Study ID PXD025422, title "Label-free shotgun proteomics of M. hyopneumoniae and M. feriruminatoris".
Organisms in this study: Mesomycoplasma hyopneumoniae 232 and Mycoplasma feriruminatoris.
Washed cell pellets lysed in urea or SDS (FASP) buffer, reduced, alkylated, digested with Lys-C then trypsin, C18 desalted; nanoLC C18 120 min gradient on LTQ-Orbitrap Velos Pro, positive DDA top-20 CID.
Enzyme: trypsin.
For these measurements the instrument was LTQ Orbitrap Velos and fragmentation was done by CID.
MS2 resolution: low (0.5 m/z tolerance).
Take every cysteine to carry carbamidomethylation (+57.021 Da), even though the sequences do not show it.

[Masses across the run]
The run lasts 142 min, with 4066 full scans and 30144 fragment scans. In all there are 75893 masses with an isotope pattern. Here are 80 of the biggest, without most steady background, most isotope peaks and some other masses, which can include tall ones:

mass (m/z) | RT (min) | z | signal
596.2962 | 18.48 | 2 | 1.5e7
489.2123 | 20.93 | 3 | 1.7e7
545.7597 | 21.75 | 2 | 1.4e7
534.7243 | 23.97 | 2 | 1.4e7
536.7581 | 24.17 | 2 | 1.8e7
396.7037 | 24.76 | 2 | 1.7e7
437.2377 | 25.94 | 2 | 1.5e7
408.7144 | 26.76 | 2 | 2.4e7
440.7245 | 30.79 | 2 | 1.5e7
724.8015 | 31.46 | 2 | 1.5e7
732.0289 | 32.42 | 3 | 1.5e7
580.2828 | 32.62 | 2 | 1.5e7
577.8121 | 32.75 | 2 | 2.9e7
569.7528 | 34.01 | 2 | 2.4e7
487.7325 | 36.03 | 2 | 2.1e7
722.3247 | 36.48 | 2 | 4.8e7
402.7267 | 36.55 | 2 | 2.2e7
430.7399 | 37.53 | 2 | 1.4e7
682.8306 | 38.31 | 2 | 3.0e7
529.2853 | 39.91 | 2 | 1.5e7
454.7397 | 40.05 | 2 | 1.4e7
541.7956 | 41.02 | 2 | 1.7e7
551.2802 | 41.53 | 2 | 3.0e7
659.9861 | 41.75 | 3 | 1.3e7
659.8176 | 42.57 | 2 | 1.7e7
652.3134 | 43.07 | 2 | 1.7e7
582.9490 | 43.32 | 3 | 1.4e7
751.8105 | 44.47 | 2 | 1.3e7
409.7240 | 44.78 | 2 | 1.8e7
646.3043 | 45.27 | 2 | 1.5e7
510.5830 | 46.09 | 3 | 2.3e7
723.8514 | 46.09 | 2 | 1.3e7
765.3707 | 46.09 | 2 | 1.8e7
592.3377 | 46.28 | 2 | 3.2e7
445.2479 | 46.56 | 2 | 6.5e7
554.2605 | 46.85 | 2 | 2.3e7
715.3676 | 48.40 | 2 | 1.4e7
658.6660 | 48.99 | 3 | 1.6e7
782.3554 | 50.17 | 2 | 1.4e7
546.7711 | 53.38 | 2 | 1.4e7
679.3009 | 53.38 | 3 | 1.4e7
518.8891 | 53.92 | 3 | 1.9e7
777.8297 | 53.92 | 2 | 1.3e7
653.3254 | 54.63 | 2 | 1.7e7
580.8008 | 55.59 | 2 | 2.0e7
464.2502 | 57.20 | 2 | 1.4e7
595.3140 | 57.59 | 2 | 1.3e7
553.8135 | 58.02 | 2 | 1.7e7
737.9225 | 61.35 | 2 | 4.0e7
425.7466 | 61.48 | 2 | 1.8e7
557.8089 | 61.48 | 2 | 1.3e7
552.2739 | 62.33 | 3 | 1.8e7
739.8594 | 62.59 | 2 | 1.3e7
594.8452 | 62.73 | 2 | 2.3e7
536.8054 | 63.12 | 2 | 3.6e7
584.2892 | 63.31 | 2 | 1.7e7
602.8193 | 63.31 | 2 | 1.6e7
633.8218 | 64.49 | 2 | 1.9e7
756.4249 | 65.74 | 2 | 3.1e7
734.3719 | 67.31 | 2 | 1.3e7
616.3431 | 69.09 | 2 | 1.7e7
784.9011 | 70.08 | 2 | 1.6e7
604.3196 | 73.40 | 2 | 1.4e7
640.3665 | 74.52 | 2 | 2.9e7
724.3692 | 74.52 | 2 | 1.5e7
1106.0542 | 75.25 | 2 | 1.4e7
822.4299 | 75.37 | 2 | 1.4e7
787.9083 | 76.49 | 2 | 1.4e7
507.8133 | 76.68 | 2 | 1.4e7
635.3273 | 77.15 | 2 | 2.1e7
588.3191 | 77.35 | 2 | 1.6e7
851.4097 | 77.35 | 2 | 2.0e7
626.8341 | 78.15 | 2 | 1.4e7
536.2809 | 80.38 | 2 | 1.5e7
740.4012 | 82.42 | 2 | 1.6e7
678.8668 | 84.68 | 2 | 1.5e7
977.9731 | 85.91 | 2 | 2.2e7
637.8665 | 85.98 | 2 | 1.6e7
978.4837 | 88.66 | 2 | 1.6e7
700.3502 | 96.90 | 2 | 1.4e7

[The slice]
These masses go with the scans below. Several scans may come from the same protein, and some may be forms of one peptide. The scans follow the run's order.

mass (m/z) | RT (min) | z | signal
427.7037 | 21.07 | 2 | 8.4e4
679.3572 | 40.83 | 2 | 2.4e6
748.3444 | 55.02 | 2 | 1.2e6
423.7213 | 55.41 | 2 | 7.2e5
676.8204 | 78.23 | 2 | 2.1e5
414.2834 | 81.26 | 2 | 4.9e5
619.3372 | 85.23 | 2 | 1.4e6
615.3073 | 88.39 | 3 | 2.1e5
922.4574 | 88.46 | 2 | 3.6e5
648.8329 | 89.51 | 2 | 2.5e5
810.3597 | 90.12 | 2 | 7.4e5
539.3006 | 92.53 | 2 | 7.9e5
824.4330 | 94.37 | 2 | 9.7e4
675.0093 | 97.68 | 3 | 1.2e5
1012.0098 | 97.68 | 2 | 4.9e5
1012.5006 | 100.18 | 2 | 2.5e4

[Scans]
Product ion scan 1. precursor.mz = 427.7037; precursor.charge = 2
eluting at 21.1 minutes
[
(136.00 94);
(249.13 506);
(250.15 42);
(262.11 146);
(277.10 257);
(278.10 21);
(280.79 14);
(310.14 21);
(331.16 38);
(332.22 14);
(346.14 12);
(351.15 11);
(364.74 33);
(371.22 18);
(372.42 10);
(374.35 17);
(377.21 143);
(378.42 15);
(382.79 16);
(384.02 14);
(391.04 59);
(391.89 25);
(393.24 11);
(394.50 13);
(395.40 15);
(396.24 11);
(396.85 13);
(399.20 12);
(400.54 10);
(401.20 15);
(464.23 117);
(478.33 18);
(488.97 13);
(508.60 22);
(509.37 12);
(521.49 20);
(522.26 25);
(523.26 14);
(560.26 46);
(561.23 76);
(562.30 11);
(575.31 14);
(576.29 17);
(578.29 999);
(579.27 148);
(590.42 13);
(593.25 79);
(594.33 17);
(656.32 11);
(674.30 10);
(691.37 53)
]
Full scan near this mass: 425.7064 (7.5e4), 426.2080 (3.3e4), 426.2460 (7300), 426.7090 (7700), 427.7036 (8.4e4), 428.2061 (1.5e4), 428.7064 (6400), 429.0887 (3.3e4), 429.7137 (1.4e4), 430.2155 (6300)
Possible sequences: {"YLNSDSR": "firm"}
Source protein: Membrane protein P80 (mhp363, Q600U1, Mesomycoplasma hyopneumoniae)
Assigned peaks: 249.13: a2+, 262.11: y2+, 277.10: b2+, 377.21: y3+, 464.23: y4+, 560.26: y5-H2O+, 561.23: y5-NH3+, 562.30: y5-NH3+ isotope, 578.29: y5+, 579.27: y5+ isotope, 593.25: b5+, 594.33: b5+ isotope, 691.37: y6+

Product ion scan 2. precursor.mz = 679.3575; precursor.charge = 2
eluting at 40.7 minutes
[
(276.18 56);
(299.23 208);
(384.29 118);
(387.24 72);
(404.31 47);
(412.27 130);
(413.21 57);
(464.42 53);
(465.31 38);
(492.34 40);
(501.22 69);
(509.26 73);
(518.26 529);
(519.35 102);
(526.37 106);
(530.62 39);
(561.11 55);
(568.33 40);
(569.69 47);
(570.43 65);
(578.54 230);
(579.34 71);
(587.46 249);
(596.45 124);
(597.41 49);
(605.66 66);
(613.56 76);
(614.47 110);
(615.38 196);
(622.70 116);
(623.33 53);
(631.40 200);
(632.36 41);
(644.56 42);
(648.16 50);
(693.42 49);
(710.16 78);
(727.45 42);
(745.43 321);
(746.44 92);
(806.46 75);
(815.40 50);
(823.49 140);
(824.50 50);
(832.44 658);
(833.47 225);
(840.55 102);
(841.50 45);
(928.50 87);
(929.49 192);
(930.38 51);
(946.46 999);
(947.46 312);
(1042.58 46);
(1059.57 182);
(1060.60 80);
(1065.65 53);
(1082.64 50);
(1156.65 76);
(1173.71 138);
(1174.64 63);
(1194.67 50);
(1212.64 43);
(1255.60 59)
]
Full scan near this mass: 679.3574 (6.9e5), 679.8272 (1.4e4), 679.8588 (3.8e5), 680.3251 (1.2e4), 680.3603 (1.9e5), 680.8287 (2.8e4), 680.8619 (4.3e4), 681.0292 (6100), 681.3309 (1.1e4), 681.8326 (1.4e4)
Possible sequences: {"IANLNSNINQEK": "firm"}
Source protein: Membrane protein P80 (mhp363, Q600U1, Mesomycoplasma hyopneumoniae)
Assigned peaks: 276.18: y2+, 299.23: b3+, 384.29: a4+, 387.24: y3-NH3+, 404.31: y3+, 412.27: b4+, 501.22: y4-NH3+, 509.26: b5-NH3+, 518.26: y4+, 519.35: y4+ isotope, 526.37: b5+, 578.54: y10-H2O++, 587.46: y10++, 631.40: y5+, 632.36: y5+ isotope, 745.43: y6+, 746.44: y6+ isotope, 815.40: y7-NH3+, 823.49: b8-NH3+, 824.50: b8-NH3+ isotope, 832.44: y7+, 833.47: y7+ isotope, 840.55: b8+, 841.50: b8+ isotope, 928.50: y8-H2O+, 929.49: y8-NH3+, 930.38: y8-NH3+ isotope, 946.46: y8+, 947.46: y8+ isotope, 1042.58: y9-NH3+, 1059.57: y9+, 1060.60: y9+ isotope, 1065.65: b10-NH3+, 1082.64: b10+, 1156.65: y10-NH3+, 1173.71: y10+, 1174.64: y10+ isotope, 1194.67: b11-NH3+

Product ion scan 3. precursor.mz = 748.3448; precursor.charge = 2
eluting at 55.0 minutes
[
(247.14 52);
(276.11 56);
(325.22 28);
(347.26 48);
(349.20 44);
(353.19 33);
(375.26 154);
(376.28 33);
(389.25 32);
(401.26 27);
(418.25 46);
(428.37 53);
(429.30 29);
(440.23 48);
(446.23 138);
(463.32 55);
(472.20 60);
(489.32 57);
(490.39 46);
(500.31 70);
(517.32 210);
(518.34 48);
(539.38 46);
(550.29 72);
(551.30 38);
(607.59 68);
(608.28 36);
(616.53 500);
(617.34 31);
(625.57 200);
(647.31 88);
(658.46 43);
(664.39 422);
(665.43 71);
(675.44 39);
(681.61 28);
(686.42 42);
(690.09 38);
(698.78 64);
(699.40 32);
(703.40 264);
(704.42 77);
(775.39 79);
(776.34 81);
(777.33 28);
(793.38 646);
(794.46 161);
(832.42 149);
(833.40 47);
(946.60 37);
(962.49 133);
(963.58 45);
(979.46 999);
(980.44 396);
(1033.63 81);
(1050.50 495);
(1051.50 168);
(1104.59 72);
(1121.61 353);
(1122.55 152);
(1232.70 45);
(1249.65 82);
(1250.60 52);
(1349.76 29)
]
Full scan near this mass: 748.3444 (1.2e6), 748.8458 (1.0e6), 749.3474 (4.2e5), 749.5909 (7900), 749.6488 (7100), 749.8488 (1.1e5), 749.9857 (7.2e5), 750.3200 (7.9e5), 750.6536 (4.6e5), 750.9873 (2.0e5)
Possible sequences: {"VFQAAWENSNSDK": "firm"}
Source protein: Membrane protein P80 (mhp363, Q600U1, Mesomycoplasma hyopneumoniae)
Assigned peaks: 247.14: b2+, 347.26: a3+, 349.20: y3+, 375.26: b3+, 376.28: b3+ isotope, 418.25: a4+, 428.37: b4-H2O+, 446.23: b4+ or y4-NH3+, 463.32: y4+, 489.32: a5+, 500.31: b5-NH3+, 517.32: b5+, 518.34: b5+ isotope, 550.29: y5+, 616.53: y11-H2O++, 625.57: y11++, 647.31: y6-NH3+, 664.39: y6+, 665.43: y6+ isotope, 675.44: a6+, 686.42: b6-NH3+, 703.40: b6+, 704.42: b6+ isotope, 775.39: y7-H2O+, 776.34: y7-NH3+, 777.33: y7-NH3+ isotope, 793.38: y7+, 794.46: y7+ isotope, 832.42: b7+, 833.40: b7+ isotope, 946.60: b8+, 962.49: y8-NH3+, 963.58: y8-NH3+ isotope, 979.46: y8+, 980.44: y8+ isotope, 1033.63: b9+, 1050.50: y9+, 1051.50: y9+ isotope, 1104.59: y10-NH3+, 1121.61: y10+, 1122.55: y10+ isotope, 1249.65: y11+, 1250.60: y11+ isotope, 1349.76: b12+

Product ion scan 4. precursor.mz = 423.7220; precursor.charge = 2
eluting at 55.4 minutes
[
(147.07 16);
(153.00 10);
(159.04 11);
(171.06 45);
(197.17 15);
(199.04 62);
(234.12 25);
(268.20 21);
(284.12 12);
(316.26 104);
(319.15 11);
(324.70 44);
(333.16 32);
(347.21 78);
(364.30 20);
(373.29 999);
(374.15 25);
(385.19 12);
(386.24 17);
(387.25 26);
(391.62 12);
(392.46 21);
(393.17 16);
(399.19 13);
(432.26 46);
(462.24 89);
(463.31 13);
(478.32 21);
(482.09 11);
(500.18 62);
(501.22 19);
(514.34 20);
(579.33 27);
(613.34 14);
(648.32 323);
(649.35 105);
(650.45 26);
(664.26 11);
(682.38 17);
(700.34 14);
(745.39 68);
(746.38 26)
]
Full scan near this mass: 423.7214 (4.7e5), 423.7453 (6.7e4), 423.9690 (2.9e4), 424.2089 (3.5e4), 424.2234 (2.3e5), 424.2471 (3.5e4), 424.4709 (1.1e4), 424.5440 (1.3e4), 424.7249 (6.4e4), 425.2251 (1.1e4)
Possible sequences: {"TPWDLSK": "firm"}
Source protein: Membrane protein P80 (mhp363, Q600U1, Mesomycoplasma hyopneumoniae)
Assigned peaks: 171.06: a2+, 199.04: b2+, 234.12: y2+, 324.70: y5++, 347.21: y3+, 373.29: y6++, 462.24: y4+, 463.31: y4+ isotope, 500.18: b4+, 501.22: b4+ isotope, 648.32: y5+, 649.35: y5+ isotope, 700.34: b6+, 745.39: y6+, 746.38: y6+ isotope

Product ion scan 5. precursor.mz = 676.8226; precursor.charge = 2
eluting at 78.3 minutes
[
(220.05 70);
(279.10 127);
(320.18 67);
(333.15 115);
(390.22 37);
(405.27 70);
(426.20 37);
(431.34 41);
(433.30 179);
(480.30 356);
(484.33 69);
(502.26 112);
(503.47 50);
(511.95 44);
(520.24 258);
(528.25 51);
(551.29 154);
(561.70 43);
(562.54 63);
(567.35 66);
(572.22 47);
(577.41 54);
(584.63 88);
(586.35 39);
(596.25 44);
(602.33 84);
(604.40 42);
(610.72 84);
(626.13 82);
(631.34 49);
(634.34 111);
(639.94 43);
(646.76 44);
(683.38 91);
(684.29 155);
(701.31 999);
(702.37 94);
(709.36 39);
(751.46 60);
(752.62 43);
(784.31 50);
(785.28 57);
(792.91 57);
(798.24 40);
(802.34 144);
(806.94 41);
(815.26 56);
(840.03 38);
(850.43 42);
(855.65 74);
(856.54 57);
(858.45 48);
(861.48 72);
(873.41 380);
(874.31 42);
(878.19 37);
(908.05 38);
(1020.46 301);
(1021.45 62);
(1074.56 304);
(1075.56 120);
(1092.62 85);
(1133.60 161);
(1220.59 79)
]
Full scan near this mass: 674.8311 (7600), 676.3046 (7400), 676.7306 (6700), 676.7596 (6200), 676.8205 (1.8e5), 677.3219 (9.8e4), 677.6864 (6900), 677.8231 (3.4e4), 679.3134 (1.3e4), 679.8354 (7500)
Possible sequences: {"TEEQNVTAFLSN": "firm"}
Source protein: Membrane protein P80 (mhp363, Q600U1, Mesomycoplasma hyopneumoniae)
Assigned peaks: 220.05: y2+, 333.15: y3+, 480.30: y4+, 551.29: y5+, 602.33: b5+, 634.34: y6-H2O+, 683.38: b6-H2O+, 684.29: b6-NH3+, 701.31: b6+, 702.37: b6+ isotope, 751.46: y7+, 784.31: b7-H2O+, 785.28: b7-NH3+, 802.34: b7+, 873.41: b8+, 874.31: b8+ isotope, 1020.46: b9+, 1021.45: b9+ isotope, 1133.60: b10+, 1220.59: b11+

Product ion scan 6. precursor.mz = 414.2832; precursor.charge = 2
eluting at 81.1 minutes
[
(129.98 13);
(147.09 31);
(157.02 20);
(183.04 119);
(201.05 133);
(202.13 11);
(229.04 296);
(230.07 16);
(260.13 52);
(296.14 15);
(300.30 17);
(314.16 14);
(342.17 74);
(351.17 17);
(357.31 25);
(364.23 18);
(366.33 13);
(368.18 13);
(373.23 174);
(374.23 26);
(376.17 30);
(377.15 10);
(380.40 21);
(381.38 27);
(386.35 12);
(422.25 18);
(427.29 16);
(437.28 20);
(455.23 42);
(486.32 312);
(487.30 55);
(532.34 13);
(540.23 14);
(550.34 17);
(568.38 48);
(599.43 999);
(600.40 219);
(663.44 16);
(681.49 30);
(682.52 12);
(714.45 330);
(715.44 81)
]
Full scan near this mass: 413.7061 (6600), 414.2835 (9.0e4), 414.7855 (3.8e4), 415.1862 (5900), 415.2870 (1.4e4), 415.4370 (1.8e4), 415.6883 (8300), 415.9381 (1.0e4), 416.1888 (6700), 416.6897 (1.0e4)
Possible sequences: {"LDIILLK": "firm"}
Source protein: Membrane protein P80 (mhp363, Q600U1, Mesomycoplasma hyopneumoniae)
Assigned peaks: 147.09: y1+, 201.05: a2+, 229.04: b2+, 260.13: y2+, 342.17: b3+, 373.23: y3+, 374.23: y3+ isotope, 437.28: b4-H2O+, 455.23: b4+, 486.32: y4+, 487.30: y4+ isotope, 568.38: b5+, 599.43: y5+, 600.40: y5+ isotope, 681.49: b6+, 682.52: b6+ isotope, 714.45: y6+, 715.44: y6+ isotope

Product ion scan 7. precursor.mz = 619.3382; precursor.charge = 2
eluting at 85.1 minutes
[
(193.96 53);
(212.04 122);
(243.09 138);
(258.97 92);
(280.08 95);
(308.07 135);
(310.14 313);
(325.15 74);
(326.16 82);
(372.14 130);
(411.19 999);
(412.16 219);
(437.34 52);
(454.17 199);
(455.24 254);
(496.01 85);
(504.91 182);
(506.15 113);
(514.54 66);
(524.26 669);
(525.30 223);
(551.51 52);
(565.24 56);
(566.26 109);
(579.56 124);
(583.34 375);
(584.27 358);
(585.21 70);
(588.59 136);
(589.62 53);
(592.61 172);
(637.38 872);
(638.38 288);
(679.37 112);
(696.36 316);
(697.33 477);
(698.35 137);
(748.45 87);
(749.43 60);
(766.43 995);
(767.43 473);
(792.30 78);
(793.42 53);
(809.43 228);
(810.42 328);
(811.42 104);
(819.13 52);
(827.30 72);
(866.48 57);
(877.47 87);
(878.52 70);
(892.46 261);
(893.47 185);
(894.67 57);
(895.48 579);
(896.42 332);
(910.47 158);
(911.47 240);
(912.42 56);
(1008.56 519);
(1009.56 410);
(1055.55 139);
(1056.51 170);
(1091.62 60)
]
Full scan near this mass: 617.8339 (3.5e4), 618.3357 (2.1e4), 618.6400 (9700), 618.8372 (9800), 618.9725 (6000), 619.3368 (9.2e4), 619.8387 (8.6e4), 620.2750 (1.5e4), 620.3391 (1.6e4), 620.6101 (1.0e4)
Possible sequences: {"QTLEELLTYK": "firm"}
Source protein: Membrane protein P80 (mhp363, Q600U1, Mesomycoplasma hyopneumoniae)
Assigned peaks: 212.04: b2-H2O+, 310.14: y2+, 325.15: b3-H2O+, 326.16: b3-NH3+, 411.19: y3+, 412.16: y3+ isotope, 454.17: b4-H2O+, 455.24: b4-NH3+, 504.91: y8++, 524.26: y4+, 525.30: y4+ isotope, 583.34: b5-H2O+, 637.38: y5+, 638.38: y5+ isotope, 696.36: b6-H2O+, 697.33: b6-NH3+, 698.35: b6-NH3+ isotope, 748.45: y6-H2O+, 766.43: y6+, 767.43: y6+ isotope, 809.43: b7-H2O+, 810.42: b7-NH3+, 811.42: b7-NH3+ isotope, 827.30: b7+, 877.47: y7-H2O+, 895.48: y7+, 896.42: y7+ isotope, 910.47: b8-H2O+, 911.47: b8-NH3+, 912.42: b8-NH3+ isotope, 1008.56: y8+, 1009.56: y8+ isotope

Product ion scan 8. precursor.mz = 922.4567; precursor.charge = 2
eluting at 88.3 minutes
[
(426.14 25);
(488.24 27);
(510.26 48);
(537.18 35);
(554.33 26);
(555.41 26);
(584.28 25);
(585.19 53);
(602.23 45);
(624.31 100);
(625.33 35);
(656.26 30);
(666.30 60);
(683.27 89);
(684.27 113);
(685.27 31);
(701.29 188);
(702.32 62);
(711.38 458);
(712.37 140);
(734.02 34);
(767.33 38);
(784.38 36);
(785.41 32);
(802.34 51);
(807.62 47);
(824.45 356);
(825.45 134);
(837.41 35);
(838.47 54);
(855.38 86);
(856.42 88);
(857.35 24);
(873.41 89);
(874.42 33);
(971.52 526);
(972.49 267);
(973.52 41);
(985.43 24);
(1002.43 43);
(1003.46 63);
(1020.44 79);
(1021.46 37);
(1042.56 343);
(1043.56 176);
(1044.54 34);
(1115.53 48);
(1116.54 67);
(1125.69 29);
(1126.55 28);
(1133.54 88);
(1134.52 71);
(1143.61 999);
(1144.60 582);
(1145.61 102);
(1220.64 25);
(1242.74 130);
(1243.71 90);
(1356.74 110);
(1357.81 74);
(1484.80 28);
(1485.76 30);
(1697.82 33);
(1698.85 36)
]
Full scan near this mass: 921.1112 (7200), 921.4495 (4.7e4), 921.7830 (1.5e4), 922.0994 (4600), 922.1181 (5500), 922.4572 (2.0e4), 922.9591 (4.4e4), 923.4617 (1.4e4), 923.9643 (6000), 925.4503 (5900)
Relative to scan 5, the neutral mass is about 491.27 Da heavier. Recurring here: scan 5's b5+, b6+, b7+, b8+, b9+, b10+ and b11+. Moved by the same mass: scan 5's y2+ to 711.38 (y6+ here), y3+ to 824.45 (y7+ here), y4+ to 971.52 (y8+ here), y5+ to 1042.56 (y9+ here), y7+ to 1242.74 (y11+ here).
Possible sequences: {"TEEQNVTAFLSNSYIK": "firm"}
Source protein: Membrane protein P80 (mhp363, Q600U1, Mesomycoplasma hyopneumoniae)
Assigned peaks: 488.24: b4+, 510.26: y4+, 584.28: b5-H2O+, 585.19: b5-NH3+, 602.23: b5+, 624.31: y5+, 625.33: y5+ isotope, 683.27: b6-H2O+, 684.27: b6-NH3+, 685.27: b6-NH3+ isotope, 701.29: b6+, 702.32: b6+ isotope, 711.38: y6+, 712.37: y6+ isotope, 784.38: b7-H2O+, 802.34: b7+, 824.45: y7+, 825.45: y7+ isotope, 855.38: b8-H2O+, 856.42: b8-NH3+, 857.35: b8-NH3+ isotope, 873.41: b8+, 874.42: b8+ isotope, 971.52: y8+, 972.49: y8+ isotope, 1002.43: b9-H2O+, 1003.46: b9-NH3+, 1020.44: b9+, 1021.46: b9+ isotope, 1042.56: y9+, 1043.56: y9+ isotope, 1115.53: b10-H2O+, 1116.54: b10-NH3+, 1125.69: y10-H2O+, 1133.54: b10+, 1134.52: b10+ isotope, 1143.61: y10+, 1144.60: y10+ isotope, 1220.64: b11+, 1242.74: y11+, 1243.71: y11+ isotope, 1356.74: y12+, 1357.81: y12+ isotope, 1484.80: y13+, 1485.76: y13+ isotope, 1697.82: b15+, 1698.85: b15+ isotope

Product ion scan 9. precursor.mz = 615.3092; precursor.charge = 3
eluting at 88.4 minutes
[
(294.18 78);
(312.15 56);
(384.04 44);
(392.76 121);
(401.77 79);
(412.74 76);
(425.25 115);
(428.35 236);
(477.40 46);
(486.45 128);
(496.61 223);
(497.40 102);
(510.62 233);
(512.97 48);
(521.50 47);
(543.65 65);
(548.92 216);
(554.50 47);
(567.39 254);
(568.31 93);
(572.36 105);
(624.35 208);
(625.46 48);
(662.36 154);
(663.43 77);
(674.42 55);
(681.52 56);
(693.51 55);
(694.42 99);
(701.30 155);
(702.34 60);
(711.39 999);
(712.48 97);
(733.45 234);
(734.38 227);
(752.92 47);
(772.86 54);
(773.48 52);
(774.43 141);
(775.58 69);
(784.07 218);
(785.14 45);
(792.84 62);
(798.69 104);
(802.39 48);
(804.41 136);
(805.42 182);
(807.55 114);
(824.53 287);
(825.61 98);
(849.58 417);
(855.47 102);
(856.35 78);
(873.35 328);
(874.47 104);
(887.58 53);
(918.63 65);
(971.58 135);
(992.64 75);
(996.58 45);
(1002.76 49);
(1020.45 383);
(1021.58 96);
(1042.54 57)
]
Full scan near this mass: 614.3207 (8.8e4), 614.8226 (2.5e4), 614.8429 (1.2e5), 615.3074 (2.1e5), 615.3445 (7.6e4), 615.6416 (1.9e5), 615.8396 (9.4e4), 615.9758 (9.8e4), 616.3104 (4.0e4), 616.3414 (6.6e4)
The same neutral mass as scan 8, at another charge and at about the same time. Recurring here: scan 8's b7+, b8+, b9+, y5+, y6+, y7+, y8+ and y9+.
Possible sequences: {"TEEQNVTAFLSNSYIK": "firm"}
Source protein: Membrane protein P80 (mhp363, Q600U1, Mesomycoplasma hyopneumoniae)
Assigned peaks: 412.74: y7++, 428.35: b8-H2O++, 486.45: y8++, 510.62: b9++, 567.39: b10++, 572.36: y10++, 624.35: y5+, 625.46: y5+ isotope, 701.30: b6+, 711.39: y6+, 712.48: y6+ isotope, 784.07: b14-H2O++, 792.84: b14++, 802.39: b7+, 807.55: y14++, 824.53: y7+, 825.61: y7+ isotope, 849.58: b15++, 873.35: b8+, 874.47: b8+ isotope, 971.58: y8+, 1020.45: b9+, 1021.58: b9+ isotope, 1042.54: y9+

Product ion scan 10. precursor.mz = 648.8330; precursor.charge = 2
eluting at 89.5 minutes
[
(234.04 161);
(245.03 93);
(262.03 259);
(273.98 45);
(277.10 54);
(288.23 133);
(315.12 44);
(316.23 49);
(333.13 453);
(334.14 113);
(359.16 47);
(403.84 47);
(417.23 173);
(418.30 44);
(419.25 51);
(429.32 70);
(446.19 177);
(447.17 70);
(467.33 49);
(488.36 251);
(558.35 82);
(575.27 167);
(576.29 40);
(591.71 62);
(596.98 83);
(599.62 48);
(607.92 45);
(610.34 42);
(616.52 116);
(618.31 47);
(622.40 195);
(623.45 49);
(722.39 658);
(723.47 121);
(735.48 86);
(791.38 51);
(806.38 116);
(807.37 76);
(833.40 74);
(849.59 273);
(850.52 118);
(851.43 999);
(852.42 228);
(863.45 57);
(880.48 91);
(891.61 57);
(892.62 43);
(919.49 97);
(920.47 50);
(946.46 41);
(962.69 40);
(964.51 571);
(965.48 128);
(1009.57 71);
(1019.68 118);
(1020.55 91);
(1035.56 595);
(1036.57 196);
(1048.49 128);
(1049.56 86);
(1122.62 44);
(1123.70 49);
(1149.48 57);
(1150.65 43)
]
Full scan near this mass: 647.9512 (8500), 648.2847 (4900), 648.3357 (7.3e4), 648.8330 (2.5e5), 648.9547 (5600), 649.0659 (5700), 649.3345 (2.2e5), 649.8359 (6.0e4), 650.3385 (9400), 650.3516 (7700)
Possible sequences: {"NFALESFAEIR": "firm"}
Source protein: Membrane protein P80 (mhp363, Q600U1, Mesomycoplasma hyopneumoniae)
Assigned peaks: 234.04: a2+, 245.03: b2-NH3+, 262.03: b2+, 288.23: y2+, 315.12: b3-H2O+, 316.23: b3-NH3+, 333.13: b3+, 417.23: y3+, 429.32: b4-NH3+, 446.19: b4+, 447.17: b4+ isotope, 488.36: y4+, 558.35: b5-NH3+, 575.27: b5+, 576.29: b5+ isotope, 618.31: y5-NH3+, 722.39: y6+, 723.47: y6+ isotope, 791.38: b7-H2O+, 833.40: y7-H2O+, 851.43: y7+, 852.42: y7+ isotope, 863.45: b8-NH3+, 880.48: b8+, 946.46: y8-H2O+, 964.51: y8+, 965.48: y8+ isotope, 1009.57: b9+, 1035.56: y9+, 1036.57: y9+ isotope, 1122.62: b10+

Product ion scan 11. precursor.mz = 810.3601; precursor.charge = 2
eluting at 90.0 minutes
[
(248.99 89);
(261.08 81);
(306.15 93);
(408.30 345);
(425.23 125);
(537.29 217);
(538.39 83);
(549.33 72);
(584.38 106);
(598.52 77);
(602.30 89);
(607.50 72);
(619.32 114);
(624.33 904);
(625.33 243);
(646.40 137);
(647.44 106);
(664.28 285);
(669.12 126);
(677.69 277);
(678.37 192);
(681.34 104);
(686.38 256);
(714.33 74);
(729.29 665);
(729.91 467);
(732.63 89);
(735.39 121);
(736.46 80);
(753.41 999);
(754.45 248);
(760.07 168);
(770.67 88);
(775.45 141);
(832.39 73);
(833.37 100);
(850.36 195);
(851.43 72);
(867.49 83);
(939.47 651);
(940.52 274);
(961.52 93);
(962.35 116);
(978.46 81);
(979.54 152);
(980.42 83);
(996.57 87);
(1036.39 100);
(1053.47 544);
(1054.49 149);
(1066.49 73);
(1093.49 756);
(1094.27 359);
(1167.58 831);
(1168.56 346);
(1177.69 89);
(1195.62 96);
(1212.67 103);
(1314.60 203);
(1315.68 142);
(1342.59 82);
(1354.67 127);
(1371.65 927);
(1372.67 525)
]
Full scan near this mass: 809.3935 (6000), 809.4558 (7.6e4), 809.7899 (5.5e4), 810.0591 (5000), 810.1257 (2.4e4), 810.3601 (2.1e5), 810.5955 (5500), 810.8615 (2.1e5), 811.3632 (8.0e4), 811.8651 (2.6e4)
Possible sequences: {"TFGFNNWESEFNK": "firm"}
Source protein: Membrane protein P80 (mhp363, Q600U1, Mesomycoplasma hyopneumoniae)
Assigned peaks: 261.08: y2+, 306.15: b3+, 408.30: y3+, 425.23: a4+, 537.29: y4+, 538.39: y4+ isotope, 549.33: b5-H2O+, 584.38: y9++, 607.50: y5-NH3+, 624.33: y5+, 625.33: y5+ isotope, 664.28: b6-NH3+, 681.34: b6+, 686.38: y11++, 735.39: y6-H2O+, 753.41: y6+, 754.45: y6+ isotope, 760.07: y12++, 850.36: b7-NH3+, 851.43: b7-NH3+ isotope, 867.49: b7+, 939.47: y7+, 940.52: y7+ isotope, 978.46: b8-H2O+, 979.54: b8-NH3+, 980.42: b8-NH3+ isotope, 996.57: b8+, 1053.47: y8+, 1054.49: y8+ isotope, 1066.49: b9-NH3+, 1167.58: y9+, 1168.56: y9+ isotope, 1212.67: b10+, 1314.60: y10+, 1315.68: y10+ isotope, 1342.59: b11-NH3+, 1371.65: y11+, 1372.67: y11+ isotope

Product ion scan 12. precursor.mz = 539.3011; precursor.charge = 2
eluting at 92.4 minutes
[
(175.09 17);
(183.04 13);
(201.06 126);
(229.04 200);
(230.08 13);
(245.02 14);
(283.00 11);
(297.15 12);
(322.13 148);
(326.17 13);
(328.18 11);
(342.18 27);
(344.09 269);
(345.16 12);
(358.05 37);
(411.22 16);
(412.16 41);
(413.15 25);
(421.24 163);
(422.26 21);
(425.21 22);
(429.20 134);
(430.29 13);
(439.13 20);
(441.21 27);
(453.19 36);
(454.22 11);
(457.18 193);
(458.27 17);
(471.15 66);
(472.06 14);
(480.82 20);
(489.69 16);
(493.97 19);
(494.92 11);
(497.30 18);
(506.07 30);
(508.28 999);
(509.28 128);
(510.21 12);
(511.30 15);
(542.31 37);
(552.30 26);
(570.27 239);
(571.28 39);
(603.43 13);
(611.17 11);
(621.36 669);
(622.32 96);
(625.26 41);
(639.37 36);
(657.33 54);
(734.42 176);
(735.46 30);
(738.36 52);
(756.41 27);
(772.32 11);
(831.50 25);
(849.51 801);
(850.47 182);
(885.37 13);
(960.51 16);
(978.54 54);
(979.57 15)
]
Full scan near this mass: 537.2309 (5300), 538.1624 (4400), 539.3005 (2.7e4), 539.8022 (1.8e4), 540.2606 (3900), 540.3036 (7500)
Possible sequences: {"VEDLLSVFR": "firm"}
Source protein: Membrane protein P80 (mhp363, Q600U1, Mesomycoplasma hyopneumoniae)
Assigned peaks: 201.06: a2+, 229.04: b2+, 322.13: y2+, 344.09: b3+, 421.24: y3+, 422.26: y3+ isotope, 425.21: y7++, 429.20: a4+, 457.18: b4+, 458.27: b4+ isotope, 508.28: y4+, 509.28: y4+ isotope, 542.31: a5+, 552.30: b5-H2O+, 570.27: b5+, 571.28: b5+ isotope, 621.36: y5+, 622.32: y5+ isotope, 639.37: b6-H2O+, 657.33: b6+, 734.42: y6+, 735.46: y6+ isotope, 738.36: b7-H2O+, 756.41: b7+, 831.50: y7-H2O+, 849.51: y7+, 850.47: y7+ isotope, 978.54: y8+, 979.57: y8+ isotope

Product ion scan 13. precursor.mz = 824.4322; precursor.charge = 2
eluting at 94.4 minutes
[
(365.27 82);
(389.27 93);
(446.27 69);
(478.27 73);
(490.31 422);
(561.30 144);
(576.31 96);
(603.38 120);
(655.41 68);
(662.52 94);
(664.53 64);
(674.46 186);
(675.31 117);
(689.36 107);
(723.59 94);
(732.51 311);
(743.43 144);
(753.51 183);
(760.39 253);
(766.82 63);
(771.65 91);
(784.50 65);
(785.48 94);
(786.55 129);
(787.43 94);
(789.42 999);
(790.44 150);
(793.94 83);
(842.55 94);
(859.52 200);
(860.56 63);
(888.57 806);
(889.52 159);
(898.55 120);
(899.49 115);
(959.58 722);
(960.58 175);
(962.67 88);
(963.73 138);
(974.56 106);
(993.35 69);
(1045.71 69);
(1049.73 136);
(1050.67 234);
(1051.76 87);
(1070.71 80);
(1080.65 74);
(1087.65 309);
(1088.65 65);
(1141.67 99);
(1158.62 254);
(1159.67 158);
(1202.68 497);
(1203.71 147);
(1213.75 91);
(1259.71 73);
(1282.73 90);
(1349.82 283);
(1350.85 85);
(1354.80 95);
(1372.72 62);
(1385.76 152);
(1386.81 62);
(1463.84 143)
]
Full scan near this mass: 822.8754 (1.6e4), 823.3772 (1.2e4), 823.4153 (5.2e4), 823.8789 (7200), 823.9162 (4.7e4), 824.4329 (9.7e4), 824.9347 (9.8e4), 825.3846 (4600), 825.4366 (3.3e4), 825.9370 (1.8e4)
Possible sequences: {"AINFDQAVDALTIEK": "firm"}
Source protein: Membrane protein P80 (mhp363, Q600U1, Mesomycoplasma hyopneumoniae)
Assigned peaks: 389.27: y3+, 446.27: b4+, 490.31: y4+, 561.30: b5+, 603.38: y5+, 674.46: y6+, 689.36: b6+, 723.59: y13-H2O++, 732.51: y13++, 743.43: b7-NH3+, 760.39: b7+, 789.42: y7+, 790.44: y7+ isotope, 859.52: b8+, 860.56: b8+ isotope, 888.57: y8+, 889.52: y8+ isotope, 959.58: y9+, 960.58: y9+ isotope, 974.56: b9+, 1045.71: b10+, 1070.71: y10-NH3+, 1087.65: y10+, 1088.65: y10+ isotope, 1141.67: b11-NH3+, 1158.62: b11+, 1159.67: b11+ isotope, 1202.68: y11+, 1203.71: y11+ isotope, 1259.71: b12+, 1349.82: y12+, 1350.85: y12+ isotope, 1354.80: b13-H2O+, 1372.72: b13+, 1463.84: y13+

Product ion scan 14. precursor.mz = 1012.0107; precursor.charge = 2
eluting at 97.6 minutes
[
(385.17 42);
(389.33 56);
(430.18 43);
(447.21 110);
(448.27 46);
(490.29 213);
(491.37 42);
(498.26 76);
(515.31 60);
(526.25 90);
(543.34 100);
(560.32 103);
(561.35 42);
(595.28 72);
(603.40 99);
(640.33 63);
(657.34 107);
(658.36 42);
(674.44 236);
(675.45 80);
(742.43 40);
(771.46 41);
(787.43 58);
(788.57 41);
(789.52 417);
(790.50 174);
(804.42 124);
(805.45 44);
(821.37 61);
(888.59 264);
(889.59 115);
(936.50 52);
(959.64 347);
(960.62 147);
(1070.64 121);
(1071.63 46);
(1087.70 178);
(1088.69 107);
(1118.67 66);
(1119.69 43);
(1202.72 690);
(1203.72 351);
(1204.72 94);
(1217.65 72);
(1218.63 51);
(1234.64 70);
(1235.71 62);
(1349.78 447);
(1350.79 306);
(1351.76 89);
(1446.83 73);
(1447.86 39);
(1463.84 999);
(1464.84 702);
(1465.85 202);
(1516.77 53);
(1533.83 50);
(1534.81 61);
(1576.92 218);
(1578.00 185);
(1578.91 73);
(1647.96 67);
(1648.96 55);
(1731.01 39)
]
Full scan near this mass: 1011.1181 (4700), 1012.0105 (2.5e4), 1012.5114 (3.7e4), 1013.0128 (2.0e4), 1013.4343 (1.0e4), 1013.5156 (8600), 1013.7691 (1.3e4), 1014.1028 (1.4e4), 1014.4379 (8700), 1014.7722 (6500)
Relative to scan 13, the neutral mass is about 375.16 Da heavier. Shared peaks include that scan's y5+, y7+, y8+, y9+, y10+, y11+, y12+ and y13+. Moved by the same mass: that scan's b4+ to 821.37 (b7+ here), b5+ to 936.50 (b8+ here), b8+ to 1234.64 (b11+ here), b11+ to 1533.83 (b14+ here).
Possible sequences: {"FNNAINFDQAVDALTIEK": "firm"}
Source protein: Membrane protein P80 (mhp363, Q600U1, Mesomycoplasma hyopneumoniae)
Assigned peaks: 389.33: y3+, 430.18: b4-NH3+, 447.21: b4+, 448.27: b4+ isotope, 490.29: y4+, 491.37: y4+ isotope, 543.34: b5-NH3+, 560.32: b5+, 561.35: b5+ isotope, 603.40: y5+, 657.34: b6-NH3+, 658.36: b6-NH3+ isotope, 674.44: b6+ or y6+, 771.46: y7-H2O+, 789.52: y7+, 790.50: y7+ isotope, 804.42: b7-NH3+, 805.45: b7-NH3+ isotope, 821.37: b7+, 888.59: y8+, 889.59: y8+ isotope, 936.50: b8+, 959.64: y9+, 960.62: y9+ isotope, 1070.64: y10-NH3+, 1071.63: y10-NH3+ isotope, 1087.70: y10+, 1088.69: y10+ isotope, 1118.67: b10-NH3+, 1119.69: b10-NH3+ isotope, 1202.72: y11+, 1203.72: y11+ isotope, 1217.65: b11-NH3+, 1218.63: b11-NH3+ isotope, 1234.64: b11+, 1235.71: b11+ isotope, 1349.78: y12+, 1350.79: y12+ isotope, 1446.83: y13-NH3+, 1447.86: y13-NH3+ isotope, 1463.84: y13+, 1464.84: y13+ isotope, 1516.77: b14-NH3+, 1533.83: b14+, 1576.92: y14+, 1578.00: y14+ isotope, 1647.96: y15+, 1648.96: y15+ isotope, 1731.01: b16-NH3+

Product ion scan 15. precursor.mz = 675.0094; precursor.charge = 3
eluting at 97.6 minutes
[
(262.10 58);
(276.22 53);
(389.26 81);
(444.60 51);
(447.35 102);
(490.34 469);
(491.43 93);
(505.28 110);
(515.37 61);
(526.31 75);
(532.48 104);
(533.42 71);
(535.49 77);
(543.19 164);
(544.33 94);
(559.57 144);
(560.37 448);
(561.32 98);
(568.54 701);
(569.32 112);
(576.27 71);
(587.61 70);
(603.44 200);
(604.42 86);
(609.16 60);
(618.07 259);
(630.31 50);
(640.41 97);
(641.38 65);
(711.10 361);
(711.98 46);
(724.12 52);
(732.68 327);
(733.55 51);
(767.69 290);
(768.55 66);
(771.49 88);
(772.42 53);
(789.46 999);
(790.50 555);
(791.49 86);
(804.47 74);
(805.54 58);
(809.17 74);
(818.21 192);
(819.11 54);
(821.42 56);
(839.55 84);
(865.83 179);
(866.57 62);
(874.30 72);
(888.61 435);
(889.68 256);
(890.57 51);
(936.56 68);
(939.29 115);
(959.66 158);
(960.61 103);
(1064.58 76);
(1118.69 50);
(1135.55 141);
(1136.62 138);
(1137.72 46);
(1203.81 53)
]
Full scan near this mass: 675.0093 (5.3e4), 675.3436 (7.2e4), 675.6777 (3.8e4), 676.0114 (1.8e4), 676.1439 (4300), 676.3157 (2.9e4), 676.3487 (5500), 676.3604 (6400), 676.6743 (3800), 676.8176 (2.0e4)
Same neutral mass as scan 14, in a different charge state and at about the same time. Recurring here: that scan's b7+, b8+, y3+, y4+, y5+, y7+, y8+ and y9+.
Possible sequences: {"FNNAINFDQAVDALTIEK": "firm"}
Source protein: Membrane protein P80 (mhp363, Q600U1, Mesomycoplasma hyopneumoniae)
Assigned peaks: 262.10: b2+, 276.22: y2+, 389.26: y3+, 447.35: b4+, 490.34: y4+, 491.43: y4+ isotope, 535.49: y10-H2O++, 559.57: b10-H2O++, 560.37: b5+, 561.32: b5+ isotope, 568.54: b10++, 603.44: y5+, 604.42: y5+ isotope, 618.07: b11++, 711.10: b13++, 732.68: y13++, 767.69: b14++, 771.49: y7-H2O+, 772.42: y7-H2O+ isotope, 789.46: y7+, 790.50: y7+ isotope, 804.47: b7-NH3+, 818.21: b15++, 821.42: b7+, 888.61: y8+, 889.68: y8+ isotope, 936.56: b8+, 939.29: b17++, 959.66: y9+, 960.61: y9+ isotope, 1064.58: b9+, 1135.55: b10+

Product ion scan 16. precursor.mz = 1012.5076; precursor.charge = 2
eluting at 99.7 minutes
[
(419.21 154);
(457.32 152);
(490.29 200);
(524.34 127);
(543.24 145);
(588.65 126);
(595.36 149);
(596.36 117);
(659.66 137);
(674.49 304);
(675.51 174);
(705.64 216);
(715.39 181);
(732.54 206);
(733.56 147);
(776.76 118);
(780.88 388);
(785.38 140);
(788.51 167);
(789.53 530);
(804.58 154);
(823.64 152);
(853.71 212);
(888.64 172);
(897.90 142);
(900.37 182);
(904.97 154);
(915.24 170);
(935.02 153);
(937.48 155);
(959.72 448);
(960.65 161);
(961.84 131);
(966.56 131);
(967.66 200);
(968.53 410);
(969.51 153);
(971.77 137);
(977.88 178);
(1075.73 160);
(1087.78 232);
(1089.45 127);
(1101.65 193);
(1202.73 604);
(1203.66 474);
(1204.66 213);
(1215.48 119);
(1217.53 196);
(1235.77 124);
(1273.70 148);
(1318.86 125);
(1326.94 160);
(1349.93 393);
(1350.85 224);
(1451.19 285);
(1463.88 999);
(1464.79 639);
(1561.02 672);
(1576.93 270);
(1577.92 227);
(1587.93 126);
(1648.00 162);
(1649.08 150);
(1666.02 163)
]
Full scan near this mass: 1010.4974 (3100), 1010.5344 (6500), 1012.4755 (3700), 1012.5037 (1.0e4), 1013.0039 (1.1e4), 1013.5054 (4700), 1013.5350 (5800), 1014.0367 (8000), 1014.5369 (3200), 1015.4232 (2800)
Possible sequences: {"FNNAIN(+0.98)FDQAVDALTIEK": "speculative", "FN(+0.98)NAINFDQAVDALTIEK": "speculative", "FNN(+0.98)AINFDQAVDALTIEK": "speculative"}
The fragments leave the site open.
Source protein: Membrane protein P80 (mhp363, Q600U1, Mesomycoplasma hyopneumoniae)
Assigned peaks for the leading candidate: 419.21: a4+, 490.29: y4+, 543.24: b5-NH3+, 674.49: y6+, 789.53: y7+, 804.58: b7-H2O+, 888.64: y8+, 937.48: b8+, 959.72: y9+, 960.65: y9+ isotope, 1087.78: y10+, 1202.73: y11+, 1203.66: y11+ isotope, 1217.53: b11-H2O+, 1235.77: b11+, 1349.93: y12+, 1464.79: y13+

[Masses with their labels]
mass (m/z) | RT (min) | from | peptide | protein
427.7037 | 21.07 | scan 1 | YLNSDSR | mhp363
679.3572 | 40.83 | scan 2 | IANLNSNINQEK | mhp363
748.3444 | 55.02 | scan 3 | VFQAAWENSNSDK | mhp363
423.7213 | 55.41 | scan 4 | TPWDLSK | mhp363
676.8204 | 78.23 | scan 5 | TEEQNVTAFLSN | mhp363
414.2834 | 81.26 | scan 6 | LDIILLK | mhp363
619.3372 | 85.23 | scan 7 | QTLEELLTYK | mhp363
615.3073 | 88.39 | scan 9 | TEEQNVTAFLSNSYIK | mhp363
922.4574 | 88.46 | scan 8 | TEEQNVTAFLSNSYIK | mhp363
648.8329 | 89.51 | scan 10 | NFALESFAEIR | mhp363
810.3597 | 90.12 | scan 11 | TFGFNNWESEFNK | mhp363
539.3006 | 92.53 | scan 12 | VEDLLSVFR | mhp363
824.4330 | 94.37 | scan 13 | AINFDQAVDALTIEK | mhp363
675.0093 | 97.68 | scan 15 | FNNAINFDQAVDALTIEK | mhp363
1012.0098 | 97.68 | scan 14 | FNNAINFDQAVDALTIEK | mhp363
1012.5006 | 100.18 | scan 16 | FNNAIN(+0.98)FDQAVDALTIEK (site uncertain) | mhp363

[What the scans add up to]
- Scans 1, 2, 3, 4, 5, 6, 7, 8, 9, 10, 11, 12, 13, 14, 15 and 16: 13 peptides of Membrane protein P80 (mhp363, Q600U1, Mesomycoplasma hyopneumoniae). These scans cover residues 10-21, 71-77, 87-95, 126-138, 145-155, 172-209, 279-294 and 339-355 of its 701 residues.